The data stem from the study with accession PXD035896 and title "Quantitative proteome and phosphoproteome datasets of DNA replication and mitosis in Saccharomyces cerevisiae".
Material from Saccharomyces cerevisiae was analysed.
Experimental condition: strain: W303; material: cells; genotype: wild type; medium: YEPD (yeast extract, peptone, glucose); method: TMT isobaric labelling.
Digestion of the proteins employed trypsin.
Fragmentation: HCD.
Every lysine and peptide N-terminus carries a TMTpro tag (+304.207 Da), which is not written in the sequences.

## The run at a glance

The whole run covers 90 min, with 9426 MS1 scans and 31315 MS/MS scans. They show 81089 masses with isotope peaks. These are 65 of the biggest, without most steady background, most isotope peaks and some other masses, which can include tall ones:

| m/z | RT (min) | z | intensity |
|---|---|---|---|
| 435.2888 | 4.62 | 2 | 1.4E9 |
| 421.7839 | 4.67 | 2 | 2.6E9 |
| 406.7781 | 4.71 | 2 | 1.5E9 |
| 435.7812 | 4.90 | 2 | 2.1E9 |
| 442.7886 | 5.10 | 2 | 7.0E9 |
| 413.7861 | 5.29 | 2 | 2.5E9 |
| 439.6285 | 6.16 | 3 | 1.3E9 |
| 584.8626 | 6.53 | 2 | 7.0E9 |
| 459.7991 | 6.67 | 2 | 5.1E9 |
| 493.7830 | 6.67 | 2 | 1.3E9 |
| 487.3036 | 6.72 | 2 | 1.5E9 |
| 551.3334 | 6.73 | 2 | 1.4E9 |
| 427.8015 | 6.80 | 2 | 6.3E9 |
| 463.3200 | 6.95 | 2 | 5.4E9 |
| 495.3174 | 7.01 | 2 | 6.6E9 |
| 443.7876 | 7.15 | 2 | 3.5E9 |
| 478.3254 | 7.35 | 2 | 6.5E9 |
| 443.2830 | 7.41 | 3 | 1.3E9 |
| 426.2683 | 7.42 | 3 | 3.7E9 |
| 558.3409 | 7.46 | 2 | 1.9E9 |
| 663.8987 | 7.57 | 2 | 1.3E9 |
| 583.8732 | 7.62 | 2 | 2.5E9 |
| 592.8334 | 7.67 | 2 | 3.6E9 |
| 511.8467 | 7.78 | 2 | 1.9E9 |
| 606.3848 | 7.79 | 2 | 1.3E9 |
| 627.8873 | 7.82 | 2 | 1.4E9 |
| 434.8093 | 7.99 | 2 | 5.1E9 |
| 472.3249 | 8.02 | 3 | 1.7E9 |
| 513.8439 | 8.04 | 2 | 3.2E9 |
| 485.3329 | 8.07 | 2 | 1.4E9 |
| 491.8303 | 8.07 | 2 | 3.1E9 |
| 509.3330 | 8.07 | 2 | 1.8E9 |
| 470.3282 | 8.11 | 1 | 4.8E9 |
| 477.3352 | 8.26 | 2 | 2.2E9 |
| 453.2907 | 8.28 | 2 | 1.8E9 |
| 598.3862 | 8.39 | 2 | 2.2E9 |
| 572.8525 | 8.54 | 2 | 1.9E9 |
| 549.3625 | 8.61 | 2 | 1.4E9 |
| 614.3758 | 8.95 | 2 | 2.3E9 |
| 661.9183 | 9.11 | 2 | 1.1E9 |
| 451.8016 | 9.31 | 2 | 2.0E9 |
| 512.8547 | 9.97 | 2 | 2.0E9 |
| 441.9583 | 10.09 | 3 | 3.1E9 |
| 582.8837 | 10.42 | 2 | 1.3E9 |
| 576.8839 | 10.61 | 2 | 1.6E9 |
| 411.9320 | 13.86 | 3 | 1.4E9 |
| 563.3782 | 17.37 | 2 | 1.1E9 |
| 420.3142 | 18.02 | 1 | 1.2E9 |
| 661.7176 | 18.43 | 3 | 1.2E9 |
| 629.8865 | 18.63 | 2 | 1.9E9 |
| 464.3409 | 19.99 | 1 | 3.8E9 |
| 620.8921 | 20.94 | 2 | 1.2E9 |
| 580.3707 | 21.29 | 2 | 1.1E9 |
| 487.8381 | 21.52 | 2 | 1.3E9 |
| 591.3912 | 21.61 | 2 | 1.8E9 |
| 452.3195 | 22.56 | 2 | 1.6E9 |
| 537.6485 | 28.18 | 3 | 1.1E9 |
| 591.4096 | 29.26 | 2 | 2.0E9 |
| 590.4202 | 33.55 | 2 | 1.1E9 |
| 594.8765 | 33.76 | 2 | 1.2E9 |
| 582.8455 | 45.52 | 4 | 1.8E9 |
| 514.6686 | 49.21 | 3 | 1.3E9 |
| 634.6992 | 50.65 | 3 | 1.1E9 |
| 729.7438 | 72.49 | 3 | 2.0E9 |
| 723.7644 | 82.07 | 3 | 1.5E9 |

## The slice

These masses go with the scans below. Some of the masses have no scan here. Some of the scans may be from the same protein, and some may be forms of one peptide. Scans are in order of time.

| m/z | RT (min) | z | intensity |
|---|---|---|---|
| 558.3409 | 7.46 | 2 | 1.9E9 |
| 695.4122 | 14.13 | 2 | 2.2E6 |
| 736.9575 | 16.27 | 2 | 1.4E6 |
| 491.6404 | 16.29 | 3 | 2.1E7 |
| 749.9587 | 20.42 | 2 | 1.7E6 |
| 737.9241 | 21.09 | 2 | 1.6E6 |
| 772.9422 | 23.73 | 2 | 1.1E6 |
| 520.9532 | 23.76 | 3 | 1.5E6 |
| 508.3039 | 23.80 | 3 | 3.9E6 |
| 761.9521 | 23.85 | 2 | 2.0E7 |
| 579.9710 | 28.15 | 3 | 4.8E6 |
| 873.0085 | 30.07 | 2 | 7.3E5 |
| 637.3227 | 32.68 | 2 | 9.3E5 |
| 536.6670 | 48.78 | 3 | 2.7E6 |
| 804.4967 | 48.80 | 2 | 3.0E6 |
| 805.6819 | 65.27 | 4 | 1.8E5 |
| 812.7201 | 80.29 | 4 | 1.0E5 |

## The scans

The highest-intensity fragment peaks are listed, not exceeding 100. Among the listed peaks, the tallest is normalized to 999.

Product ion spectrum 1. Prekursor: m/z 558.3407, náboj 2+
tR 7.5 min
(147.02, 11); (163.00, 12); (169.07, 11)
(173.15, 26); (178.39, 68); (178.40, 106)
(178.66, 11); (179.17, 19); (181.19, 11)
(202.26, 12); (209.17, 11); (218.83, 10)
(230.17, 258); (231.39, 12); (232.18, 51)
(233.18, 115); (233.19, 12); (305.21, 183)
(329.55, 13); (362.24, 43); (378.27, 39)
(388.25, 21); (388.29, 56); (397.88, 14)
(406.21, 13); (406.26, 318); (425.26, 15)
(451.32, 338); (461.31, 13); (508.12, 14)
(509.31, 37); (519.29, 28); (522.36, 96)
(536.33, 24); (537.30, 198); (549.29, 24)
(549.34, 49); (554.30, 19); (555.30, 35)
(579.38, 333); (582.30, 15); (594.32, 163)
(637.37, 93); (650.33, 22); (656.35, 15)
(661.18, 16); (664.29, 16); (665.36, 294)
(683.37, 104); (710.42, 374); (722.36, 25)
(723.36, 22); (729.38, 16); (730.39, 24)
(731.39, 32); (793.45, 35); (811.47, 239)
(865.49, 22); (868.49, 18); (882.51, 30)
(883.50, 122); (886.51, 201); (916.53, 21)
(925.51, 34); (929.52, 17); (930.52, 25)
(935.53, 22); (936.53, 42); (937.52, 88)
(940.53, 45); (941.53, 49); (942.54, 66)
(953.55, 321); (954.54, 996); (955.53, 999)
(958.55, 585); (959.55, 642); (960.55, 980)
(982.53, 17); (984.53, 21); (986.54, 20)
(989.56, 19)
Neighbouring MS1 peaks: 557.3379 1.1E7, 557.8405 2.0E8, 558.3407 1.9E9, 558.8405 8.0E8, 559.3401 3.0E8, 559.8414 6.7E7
Fragment ions: no ion series assigned
Leading candidate: no reliable match

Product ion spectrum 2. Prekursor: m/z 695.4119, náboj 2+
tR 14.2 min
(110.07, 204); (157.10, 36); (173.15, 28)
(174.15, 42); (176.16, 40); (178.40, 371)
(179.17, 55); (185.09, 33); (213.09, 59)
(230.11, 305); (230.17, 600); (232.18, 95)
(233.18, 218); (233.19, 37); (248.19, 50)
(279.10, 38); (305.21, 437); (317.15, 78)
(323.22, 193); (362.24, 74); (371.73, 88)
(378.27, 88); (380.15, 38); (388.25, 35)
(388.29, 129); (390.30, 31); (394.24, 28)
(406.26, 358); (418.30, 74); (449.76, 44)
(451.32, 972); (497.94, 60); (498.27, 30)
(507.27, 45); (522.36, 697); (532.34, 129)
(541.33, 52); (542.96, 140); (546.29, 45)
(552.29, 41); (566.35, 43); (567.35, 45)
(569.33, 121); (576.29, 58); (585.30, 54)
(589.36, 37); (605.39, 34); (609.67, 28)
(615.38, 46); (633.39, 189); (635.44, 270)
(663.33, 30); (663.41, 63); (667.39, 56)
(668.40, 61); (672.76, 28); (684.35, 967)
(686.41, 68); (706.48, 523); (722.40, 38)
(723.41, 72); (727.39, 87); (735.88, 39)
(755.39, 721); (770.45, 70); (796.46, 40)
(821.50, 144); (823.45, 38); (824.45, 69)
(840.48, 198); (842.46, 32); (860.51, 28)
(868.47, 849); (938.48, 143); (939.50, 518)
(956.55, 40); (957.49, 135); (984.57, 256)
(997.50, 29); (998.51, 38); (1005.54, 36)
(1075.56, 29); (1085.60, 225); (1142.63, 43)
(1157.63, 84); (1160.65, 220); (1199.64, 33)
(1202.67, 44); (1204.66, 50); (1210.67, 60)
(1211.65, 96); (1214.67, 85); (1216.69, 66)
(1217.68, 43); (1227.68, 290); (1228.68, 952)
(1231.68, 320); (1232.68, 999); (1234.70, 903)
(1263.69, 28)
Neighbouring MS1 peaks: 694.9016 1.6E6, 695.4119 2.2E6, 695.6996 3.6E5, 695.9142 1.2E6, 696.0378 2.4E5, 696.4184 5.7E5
Fragment ions: y1 +K at 451.32 | y2 +A at 522.36 | y3 +I at 635.44 | y4 +A at 706.48 | y5 +D at 821.50 | y6 +Y at 984.57 | b1 +T at 406.26 | b2 +Y at 569.33 | b3 +D at 684.35 | b4 +A at 755.39 | b5 +I at 868.47 | b6 +A at 939.50 | a1 at 378.27 | a2 at 541.33 | a4 at 727.39 | a5 at 840.48 | precursor-H2O^2 at 686.41 | intact tag at 305.21
Leading candidate: TYDAIAK
Probability: 0.99

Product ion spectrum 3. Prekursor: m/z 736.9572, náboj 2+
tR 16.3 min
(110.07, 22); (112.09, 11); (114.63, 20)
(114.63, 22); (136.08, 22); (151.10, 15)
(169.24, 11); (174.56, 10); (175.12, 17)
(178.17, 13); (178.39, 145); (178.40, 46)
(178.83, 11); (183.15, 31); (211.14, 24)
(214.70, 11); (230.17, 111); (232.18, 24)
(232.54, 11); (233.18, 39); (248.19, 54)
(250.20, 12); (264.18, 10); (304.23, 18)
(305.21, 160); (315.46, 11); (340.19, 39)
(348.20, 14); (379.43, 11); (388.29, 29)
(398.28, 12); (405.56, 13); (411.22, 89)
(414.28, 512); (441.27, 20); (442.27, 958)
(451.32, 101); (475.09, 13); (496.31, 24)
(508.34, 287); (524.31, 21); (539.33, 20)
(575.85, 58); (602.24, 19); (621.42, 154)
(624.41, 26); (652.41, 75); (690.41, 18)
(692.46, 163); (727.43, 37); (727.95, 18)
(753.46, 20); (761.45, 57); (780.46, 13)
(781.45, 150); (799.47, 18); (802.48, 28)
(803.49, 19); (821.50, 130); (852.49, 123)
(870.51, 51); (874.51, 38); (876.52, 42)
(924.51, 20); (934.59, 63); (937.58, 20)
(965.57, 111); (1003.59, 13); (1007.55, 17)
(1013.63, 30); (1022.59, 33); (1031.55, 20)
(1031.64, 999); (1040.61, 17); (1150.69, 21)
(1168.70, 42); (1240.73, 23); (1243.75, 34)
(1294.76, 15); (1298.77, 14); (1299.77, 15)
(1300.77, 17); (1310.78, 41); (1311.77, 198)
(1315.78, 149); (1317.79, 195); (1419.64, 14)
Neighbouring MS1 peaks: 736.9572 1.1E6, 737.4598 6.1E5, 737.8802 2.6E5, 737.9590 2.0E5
Fragment ions: y1 +K at 451.32 | y2 +G at 508.34 | y3 +L at 621.42 | y4 +A at 692.46 | y5 +E at 821.50 | y6 +L at 934.59 | y7 +P at 1031.64 | b1 +H at 442.27 | b2 +P at 539.33 | b3 +L at 652.41 | b4 +E at 781.45 | b5 +A at 852.49 | b6 +L at 965.57 | b7 +G at 1022.59 | y5-H2O at 803.49 | y7-H2O at 1013.63 | a1 at 414.28 | a3 at 624.41 | a4 at 753.46 | a6 at 937.58 | precursor-H2O^2 at 727.95 | internal PL-CO at 183.15 | internal PL at 211.14 | internal PLE at 340.19 | internal PLEA at 411.22 | internal PLEAL at 524.31 | imm H at 110.07 | intact tag at 305.21
Leading candidate: HPLEALGK
Probability: 0.99

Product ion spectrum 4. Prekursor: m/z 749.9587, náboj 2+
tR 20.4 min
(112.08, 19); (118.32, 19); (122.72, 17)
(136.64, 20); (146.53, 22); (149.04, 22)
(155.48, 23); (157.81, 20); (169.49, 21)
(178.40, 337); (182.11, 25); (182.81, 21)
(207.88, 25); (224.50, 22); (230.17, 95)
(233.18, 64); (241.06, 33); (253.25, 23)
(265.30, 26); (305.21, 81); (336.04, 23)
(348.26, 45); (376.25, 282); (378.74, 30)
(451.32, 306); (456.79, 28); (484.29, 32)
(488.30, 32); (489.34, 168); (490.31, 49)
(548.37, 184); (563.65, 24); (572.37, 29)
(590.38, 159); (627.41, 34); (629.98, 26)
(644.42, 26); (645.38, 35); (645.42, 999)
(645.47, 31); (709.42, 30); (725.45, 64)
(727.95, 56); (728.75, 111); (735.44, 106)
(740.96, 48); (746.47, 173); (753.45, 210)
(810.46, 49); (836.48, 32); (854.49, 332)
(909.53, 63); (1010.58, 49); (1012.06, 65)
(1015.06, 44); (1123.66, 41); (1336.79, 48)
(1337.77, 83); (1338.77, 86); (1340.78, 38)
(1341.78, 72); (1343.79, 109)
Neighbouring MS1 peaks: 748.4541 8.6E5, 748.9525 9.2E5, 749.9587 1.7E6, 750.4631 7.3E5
Fragment ions: y1 +K at 451.32 | y2 +P at 548.37 | y3 +P at 645.42 | y4 +T at 746.47 | y5 +Y at 909.53 | y6 +T at 1010.58 | y7 +L at 1123.66 | b1 +A at 376.25 | b2 +L at 489.34 | b3 +T at 590.38 | b4 +Y at 753.45 | b5 +T at 854.49 | y3-H2O at 627.41 | b3-H2O at 572.37 | b4-H2O at 735.44 | b5-H2O at 836.48 | a1 at 348.26 | a4 at 725.45 | precursor-H2O^2 at 740.96 | intact tag at 305.21
Leading candidate: ALTYTPPK
Probability: 0.99

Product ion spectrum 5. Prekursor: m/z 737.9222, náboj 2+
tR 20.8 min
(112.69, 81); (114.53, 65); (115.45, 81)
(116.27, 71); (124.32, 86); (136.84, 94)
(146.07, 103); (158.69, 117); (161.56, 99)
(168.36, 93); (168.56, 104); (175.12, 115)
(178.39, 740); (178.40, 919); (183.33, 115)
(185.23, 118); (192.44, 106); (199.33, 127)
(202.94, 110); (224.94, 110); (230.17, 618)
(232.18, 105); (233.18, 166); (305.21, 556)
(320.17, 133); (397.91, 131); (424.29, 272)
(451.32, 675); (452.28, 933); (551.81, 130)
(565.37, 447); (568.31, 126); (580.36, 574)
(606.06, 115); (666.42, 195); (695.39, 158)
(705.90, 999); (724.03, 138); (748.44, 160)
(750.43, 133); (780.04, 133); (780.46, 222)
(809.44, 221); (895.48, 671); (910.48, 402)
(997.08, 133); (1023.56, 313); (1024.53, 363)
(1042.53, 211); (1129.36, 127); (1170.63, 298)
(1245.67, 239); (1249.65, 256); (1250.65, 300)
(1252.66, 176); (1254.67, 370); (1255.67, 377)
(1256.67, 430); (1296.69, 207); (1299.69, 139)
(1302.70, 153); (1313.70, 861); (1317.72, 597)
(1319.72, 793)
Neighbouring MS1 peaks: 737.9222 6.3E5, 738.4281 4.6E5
Fragment ions: y1 +K at 451.32 | y2 +E at 580.36 | y3 +D at 695.39 | y4 +N at 809.44 | y5 +T at 910.48 | y6 +L at 1023.56 | b1 +F at 452.28 | b2 +L at 565.37 | b3 +T at 666.42 | b4 +N at 780.46 | b5 +D at 895.48 | b6 +E at 1024.53 | a1 at 424.29 | intact tag at 305.21
Leading candidate: FLTNDEK
Probability: 0.99

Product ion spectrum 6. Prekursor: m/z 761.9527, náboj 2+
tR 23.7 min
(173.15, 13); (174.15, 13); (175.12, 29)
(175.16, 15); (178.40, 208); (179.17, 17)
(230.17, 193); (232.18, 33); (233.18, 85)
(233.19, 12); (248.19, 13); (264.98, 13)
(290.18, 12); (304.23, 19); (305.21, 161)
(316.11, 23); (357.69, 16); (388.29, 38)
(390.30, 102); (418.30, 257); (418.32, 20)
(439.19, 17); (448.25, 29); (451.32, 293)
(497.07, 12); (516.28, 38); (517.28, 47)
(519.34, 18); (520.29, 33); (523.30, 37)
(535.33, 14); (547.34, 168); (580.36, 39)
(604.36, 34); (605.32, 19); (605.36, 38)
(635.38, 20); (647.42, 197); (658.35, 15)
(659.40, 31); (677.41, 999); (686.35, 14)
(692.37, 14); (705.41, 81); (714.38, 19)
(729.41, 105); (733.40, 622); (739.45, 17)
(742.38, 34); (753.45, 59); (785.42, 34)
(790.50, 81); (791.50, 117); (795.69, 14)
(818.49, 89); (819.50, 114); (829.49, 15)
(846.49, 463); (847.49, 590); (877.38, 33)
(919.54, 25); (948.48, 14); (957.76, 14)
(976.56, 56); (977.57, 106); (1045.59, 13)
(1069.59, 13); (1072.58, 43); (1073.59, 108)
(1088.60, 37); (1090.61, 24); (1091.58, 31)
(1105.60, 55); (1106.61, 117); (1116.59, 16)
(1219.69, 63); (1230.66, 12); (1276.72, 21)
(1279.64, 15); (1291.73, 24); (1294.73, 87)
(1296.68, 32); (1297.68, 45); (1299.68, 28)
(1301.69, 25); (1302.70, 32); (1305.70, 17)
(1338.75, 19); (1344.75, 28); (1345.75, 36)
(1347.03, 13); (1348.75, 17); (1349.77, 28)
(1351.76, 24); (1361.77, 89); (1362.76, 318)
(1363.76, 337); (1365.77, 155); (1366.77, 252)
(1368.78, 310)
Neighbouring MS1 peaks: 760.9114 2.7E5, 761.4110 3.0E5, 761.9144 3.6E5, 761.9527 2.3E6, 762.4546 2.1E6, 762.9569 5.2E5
Fragment ions: y1 +K at 451.32 | y2 +E at 580.36 | y3 +P at 677.41 | y4 +I at 790.50 | y5 +E at 919.54 | y6 +G at 976.56 | y7 +E at 1105.60 | b1 +L at 418.30 | b2 +E at 547.34 | b3 +G at 604.36 | b4 +E at 733.40 | b5 +I at 846.49 | b7 +PE at 1072.58 | y3-H2O at 659.40 | a1 at 390.30 | a2 at 519.34 | a4 at 705.41 | a5 at 818.49 | internal EGE at 316.11 | intact tag at 305.21
Leading candidate: LEGEIPEK
Probability: 0.99

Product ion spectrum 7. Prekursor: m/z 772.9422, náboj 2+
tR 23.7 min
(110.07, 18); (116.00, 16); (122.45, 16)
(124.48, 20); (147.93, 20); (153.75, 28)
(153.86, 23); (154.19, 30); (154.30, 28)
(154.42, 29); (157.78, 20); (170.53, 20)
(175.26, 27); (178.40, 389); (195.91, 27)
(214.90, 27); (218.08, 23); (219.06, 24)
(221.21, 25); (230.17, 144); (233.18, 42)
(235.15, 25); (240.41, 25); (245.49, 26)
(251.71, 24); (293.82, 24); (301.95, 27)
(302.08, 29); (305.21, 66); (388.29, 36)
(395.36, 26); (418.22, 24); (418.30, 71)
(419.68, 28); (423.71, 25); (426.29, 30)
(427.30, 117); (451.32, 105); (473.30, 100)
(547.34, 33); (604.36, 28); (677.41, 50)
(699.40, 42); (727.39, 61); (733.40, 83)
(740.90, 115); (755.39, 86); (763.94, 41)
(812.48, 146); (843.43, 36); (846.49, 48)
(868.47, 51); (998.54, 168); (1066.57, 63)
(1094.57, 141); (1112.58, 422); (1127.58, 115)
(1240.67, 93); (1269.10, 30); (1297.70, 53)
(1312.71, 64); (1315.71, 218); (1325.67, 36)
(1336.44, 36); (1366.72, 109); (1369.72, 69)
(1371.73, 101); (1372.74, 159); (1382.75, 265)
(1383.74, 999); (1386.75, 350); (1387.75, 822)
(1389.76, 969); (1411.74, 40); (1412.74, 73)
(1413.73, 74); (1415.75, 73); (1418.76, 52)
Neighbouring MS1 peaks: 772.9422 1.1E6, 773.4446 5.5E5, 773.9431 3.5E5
Fragment ions: y1 +K at 451.32 | y3 +PE[+21.9819] at 699.40 | y4 +I at 812.48 | y6 +GE at 998.54 | y7 +E at 1127.58 | b1 +L at 418.30 | b2 +E at 547.34 | b3 +G at 604.36 | b4 +E at 733.40 | b5 +I at 846.49 | b7 +PE[+21.9819] at 1094.57 | a7 at 1066.57 | precursor-H2O^2 at 763.94 | intact tag at 305.21
Leading candidate: LEGEIPEK plus a sodium ion in place of a proton (+21.982 Da), site not determined
Probability: 0.40
Alternative assignments: other (0.60)

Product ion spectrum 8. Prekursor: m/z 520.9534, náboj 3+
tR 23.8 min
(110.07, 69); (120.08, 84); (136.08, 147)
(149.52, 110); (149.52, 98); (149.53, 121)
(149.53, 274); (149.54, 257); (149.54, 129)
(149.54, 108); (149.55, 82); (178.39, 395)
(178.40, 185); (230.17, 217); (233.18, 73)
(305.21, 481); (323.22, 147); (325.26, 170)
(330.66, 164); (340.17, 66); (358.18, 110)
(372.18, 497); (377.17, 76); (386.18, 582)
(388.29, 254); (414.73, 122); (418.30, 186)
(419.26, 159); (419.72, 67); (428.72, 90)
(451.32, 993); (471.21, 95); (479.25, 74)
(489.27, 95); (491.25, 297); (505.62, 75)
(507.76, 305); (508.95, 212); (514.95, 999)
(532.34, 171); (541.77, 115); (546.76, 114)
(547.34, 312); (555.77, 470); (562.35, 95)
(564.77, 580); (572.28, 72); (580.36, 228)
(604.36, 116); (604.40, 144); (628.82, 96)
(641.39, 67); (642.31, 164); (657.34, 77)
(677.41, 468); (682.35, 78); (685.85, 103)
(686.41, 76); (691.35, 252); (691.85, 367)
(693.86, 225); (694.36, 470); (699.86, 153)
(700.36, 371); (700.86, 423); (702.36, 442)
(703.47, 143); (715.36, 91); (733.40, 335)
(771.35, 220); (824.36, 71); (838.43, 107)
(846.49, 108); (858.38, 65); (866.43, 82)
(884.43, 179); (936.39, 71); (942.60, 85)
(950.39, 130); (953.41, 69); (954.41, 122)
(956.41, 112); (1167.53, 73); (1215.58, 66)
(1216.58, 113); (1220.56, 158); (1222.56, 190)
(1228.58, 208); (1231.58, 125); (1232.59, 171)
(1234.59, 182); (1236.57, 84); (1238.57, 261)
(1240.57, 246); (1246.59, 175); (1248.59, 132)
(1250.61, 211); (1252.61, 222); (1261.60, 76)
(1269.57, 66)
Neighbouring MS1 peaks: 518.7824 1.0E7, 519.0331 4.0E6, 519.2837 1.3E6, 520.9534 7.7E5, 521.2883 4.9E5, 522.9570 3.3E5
Fragment ions: no ion series assigned
Leading candidate: unknown

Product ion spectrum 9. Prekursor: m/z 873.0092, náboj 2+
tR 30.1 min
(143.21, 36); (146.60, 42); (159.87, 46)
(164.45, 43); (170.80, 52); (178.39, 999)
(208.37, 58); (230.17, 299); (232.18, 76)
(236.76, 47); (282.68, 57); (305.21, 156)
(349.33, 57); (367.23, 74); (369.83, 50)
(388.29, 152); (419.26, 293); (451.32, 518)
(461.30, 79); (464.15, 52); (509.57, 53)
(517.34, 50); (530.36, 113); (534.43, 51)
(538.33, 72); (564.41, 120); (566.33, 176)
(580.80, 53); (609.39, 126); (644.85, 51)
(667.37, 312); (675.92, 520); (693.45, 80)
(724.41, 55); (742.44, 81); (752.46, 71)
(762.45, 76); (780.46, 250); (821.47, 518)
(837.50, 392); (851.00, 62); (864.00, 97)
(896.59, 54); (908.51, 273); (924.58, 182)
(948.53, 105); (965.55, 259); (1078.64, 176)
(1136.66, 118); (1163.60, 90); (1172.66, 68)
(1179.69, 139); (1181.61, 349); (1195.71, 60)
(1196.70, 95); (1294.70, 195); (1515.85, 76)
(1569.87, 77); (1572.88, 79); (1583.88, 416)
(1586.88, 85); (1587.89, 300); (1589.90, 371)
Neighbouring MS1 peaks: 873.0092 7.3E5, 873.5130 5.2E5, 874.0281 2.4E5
Fragment ions: y1 +K at 451.32 | y2 +I at 564.41 | y3 +E at 693.45 | y5 +GS at 837.50 | y7 +IQ at 1078.64 | y8 +T at 1179.69 | b1 +N at 419.26 | b2 +F at 566.33 | b3 +T at 667.37 | b4 +I at 780.46 | b5 +Q at 908.51 | b8 +GSE at 1181.61 | b9 +I at 1294.70 | y6-NH3 at 948.53 | b4-H2O at 762.45 | b8-H2O at 1163.60 | a2 at 538.33 | a4 at 752.46 | precursor-H2O^2 at 864.00 | intact tag at 305.21
Leading candidate: NFTIQGSEIK
Probability: 0.99

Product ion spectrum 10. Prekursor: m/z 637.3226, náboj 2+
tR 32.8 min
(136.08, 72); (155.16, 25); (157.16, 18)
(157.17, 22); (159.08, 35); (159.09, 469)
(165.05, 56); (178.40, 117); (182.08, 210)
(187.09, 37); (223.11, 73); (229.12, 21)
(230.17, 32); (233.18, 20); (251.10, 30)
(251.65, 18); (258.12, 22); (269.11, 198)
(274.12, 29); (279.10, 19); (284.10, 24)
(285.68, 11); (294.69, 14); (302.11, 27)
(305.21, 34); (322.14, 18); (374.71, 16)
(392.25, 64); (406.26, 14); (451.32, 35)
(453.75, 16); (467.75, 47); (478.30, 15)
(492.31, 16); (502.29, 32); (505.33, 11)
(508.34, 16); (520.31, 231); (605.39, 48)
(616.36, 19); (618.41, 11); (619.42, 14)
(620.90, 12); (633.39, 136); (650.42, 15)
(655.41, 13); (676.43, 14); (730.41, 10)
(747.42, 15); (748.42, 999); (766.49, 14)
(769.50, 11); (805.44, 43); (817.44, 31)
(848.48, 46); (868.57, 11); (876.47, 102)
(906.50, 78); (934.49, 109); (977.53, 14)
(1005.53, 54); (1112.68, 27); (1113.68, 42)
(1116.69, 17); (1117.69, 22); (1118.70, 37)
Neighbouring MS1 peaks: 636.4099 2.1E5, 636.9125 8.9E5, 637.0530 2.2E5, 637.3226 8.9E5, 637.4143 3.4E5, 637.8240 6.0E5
Fragment ions: y1 +Y at 182.08 | y2 +S at 269.11 | b1 +S at 392.25 | b2 +Q at 520.31 | b3 +L at 633.39 | b4 +D at 748.42 | b5 +W at 934.49 | b6 +A at 1005.53 | y2-H2O at 251.10 | y3-H2O at 322.14 | b2-H2O at 502.29 | b3-NH3 at 616.36 | b4-H2O at 730.41 | a2 at 492.31 | a3 at 605.39 | a5 at 906.50 | a6 at 977.53 | internal AS at 159.08 | internal LD at 229.12 | internal WA at 258.12 | internal DW-CO at 274.12 | internal DW at 302.11 | imm Y at 136.08 | imm W at 159.09 | intact tag at 305.21
Leading candidate: SQLDWASY
Probability: 0.99

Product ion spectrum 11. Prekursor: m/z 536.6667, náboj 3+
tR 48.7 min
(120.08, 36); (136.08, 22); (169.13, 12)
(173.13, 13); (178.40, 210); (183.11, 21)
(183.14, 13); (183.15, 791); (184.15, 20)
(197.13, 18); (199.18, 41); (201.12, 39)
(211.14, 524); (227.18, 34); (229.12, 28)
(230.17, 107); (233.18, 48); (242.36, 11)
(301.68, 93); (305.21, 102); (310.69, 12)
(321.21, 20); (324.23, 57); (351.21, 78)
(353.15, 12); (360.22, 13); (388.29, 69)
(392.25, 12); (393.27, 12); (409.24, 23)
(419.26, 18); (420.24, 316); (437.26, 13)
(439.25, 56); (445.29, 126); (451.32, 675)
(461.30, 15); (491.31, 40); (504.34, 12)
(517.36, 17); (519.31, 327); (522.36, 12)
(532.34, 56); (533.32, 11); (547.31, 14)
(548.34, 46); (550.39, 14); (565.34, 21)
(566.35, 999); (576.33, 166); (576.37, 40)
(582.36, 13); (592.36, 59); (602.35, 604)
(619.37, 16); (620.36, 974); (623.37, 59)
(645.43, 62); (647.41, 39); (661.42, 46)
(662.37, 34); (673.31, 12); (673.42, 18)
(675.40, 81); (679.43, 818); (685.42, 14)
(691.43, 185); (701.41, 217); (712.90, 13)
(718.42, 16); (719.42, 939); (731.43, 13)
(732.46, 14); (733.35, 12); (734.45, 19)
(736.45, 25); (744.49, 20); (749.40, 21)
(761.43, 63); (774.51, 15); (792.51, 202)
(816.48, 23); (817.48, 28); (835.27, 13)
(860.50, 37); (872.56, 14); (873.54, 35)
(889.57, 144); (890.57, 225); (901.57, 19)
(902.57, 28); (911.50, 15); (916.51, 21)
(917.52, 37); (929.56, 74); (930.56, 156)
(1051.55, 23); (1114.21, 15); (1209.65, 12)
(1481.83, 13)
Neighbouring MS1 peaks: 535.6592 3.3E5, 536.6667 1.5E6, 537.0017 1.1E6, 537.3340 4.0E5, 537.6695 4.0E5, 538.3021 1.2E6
Fragment ions: y1 +K at 451.32 | y2 +D at 566.35 | y3 +L at 679.43 | y4 +L at 792.51 | y5 +P at 889.57 | y5^2 at 445.29 | b1 +D at 420.24 | b2 +V at 519.31 | b3 +T at 620.36 | b4 +V at 719.42 | b5 +P at 816.48 | b6 +L at 929.56 | y2-H2O at 548.34 | y3-H2O at 661.42 | y4-H2O at 774.51 | b3-H2O at 602.35 | b4-H2O at 701.41 | a1 at 392.25 | a2 at 491.31 | a3 at 592.36 | a4 at 691.43 | a6 at 901.57 | internal VP-CO at 169.13 | internal VT-CO at 173.13 | internal VT-H2O at 183.11 | internal PL-CO at 183.15 | internal VP at 197.13 | internal LL-CO at 199.18 | internal VT at 201.12 | internal PL at 211.14 | internal LL at 227.18 | internal LD at 229.12 | internal PLL at 324.23 | internal PLLD at 439.25 | intact tag at 305.21
Leading candidate: DVTVPLLDK
Probability: 0.99

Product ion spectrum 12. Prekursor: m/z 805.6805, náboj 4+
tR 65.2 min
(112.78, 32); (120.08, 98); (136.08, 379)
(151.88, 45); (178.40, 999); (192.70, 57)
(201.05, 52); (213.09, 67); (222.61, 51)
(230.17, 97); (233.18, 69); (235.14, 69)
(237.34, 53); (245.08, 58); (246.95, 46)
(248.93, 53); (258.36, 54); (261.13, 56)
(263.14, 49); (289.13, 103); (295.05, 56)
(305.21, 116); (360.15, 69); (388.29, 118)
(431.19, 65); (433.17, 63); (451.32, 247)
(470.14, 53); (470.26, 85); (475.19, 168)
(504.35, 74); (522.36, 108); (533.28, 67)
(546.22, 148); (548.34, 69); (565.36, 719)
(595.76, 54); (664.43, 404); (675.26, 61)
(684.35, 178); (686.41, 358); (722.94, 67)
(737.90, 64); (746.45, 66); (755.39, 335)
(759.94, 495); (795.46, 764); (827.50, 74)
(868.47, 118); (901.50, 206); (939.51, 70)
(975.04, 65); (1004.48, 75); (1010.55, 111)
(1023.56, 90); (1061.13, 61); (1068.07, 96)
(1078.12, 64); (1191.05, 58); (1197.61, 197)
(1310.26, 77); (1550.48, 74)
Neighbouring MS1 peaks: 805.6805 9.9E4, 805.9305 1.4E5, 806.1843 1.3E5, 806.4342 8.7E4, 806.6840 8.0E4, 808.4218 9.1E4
Relative to scan 2, this peptide measures about 1829.88 Da heavier. Shared peaks include scan 2's b3, b4, b5, b6 and y1.
Fragment ions: y1 +K at 451.32 | y2 +N at 565.36 | y3 +V at 664.43 | y4 +Y at 827.50 | b3 +TYD at 684.35 | b4 +A at 755.39 | b5 +I at 868.47 | b6 +A at 939.51 | b7^2 +K at 686.41 | b8^2 +F at 759.94 | b9^2 +A at 795.46 | b11^2 +PD at 901.50 | b12^2 +F at 975.04 | b13^2 +A at 1010.55 | b14^2 +D at 1068.07 | y2-NH3 at 548.34 | y5-NH3^2 at 470.26 | internal PD at 213.09 | internal YV-CO at 235.14 | internal DE at 245.08 | internal YV at 263.14 | internal PDF at 360.15 | internal FAPD at 431.19 | internal AK at 504.35 | internal PDFAD at 546.22 | internal PDFADE at 675.26 | imm F at 120.08 | imm Y at 136.08 | intact tag at 305.21
Leading candidate: TYDAIAKFAPDFADEEYVNK
Probability: 0.99

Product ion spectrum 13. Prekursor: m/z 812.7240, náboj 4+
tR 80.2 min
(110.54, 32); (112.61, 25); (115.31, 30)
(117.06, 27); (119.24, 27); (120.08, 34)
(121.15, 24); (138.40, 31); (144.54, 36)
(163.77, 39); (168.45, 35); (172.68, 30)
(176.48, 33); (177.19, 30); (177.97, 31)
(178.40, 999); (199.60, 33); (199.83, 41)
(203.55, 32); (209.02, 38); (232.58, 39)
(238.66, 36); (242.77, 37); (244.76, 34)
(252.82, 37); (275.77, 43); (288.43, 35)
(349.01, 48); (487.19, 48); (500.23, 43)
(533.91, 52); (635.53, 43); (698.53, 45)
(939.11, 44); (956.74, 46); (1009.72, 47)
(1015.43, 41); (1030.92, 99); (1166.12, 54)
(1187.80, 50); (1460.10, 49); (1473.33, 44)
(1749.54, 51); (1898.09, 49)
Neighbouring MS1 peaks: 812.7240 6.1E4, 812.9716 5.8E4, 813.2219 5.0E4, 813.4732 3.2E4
Fragment ions: no ion series assigned
Leading candidate: none found

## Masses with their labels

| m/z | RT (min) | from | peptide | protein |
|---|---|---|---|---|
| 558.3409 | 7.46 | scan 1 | unassigned | - |
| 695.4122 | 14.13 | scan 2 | TYDAIAK | GPP1 |
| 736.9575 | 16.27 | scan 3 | HPLEALGK | TEF4 |
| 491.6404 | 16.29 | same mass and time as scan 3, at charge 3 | HPLEALGK | TEF4 |
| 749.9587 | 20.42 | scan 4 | ALTYTPPK | TEF4 |
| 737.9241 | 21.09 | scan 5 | FLTNDEK | YNL247W |
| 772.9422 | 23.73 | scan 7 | LEGEIPEK, carrying a sodium ion in place of a proton (+21.982 Da) at an undetermined site (only a guess) | GPP1, if the peptide is right |
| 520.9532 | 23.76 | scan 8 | unassigned | - |
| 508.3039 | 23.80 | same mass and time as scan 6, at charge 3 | LEGEIPEK | GPP1 |
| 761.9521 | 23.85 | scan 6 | LEGEIPEK | GPP1 |
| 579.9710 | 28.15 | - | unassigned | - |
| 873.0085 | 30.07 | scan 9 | NFTIQGSEIK | YNL247W |
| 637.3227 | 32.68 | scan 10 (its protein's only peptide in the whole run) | SQLDWASY | SWC5 (rests on one peptide) |
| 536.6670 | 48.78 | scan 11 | DVTVPLLDK | YNL247W |
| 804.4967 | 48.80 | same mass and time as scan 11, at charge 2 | DVTVPLLDK | YNL247W |
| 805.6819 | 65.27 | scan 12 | TYDAIAKFAPDFADEEYVNK | GPP1 |
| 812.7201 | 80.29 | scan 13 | unassigned | - |

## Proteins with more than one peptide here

- Scans 2, 6 and 12: 3 peptides of Glycerol-1-phosphate phosphohydrolase 1 (GPP1, P41277). These scans cover residues 58-85 of its 250 residues. Scan 7 may belong here too.
- Scans 3 and 4: 2 peptides of Elongation factor 1-gamma 2 (TEF4, P36008). These scans cover residues 211-218 and 253-260 of its 412 residues.
- Scans 5, 9 and 11: 3 peptides of Cysteine--tRNA ligase (YNL247W, P53852). These scans cover residues 150-159, 214-222 and 663-669 of its 767 residues.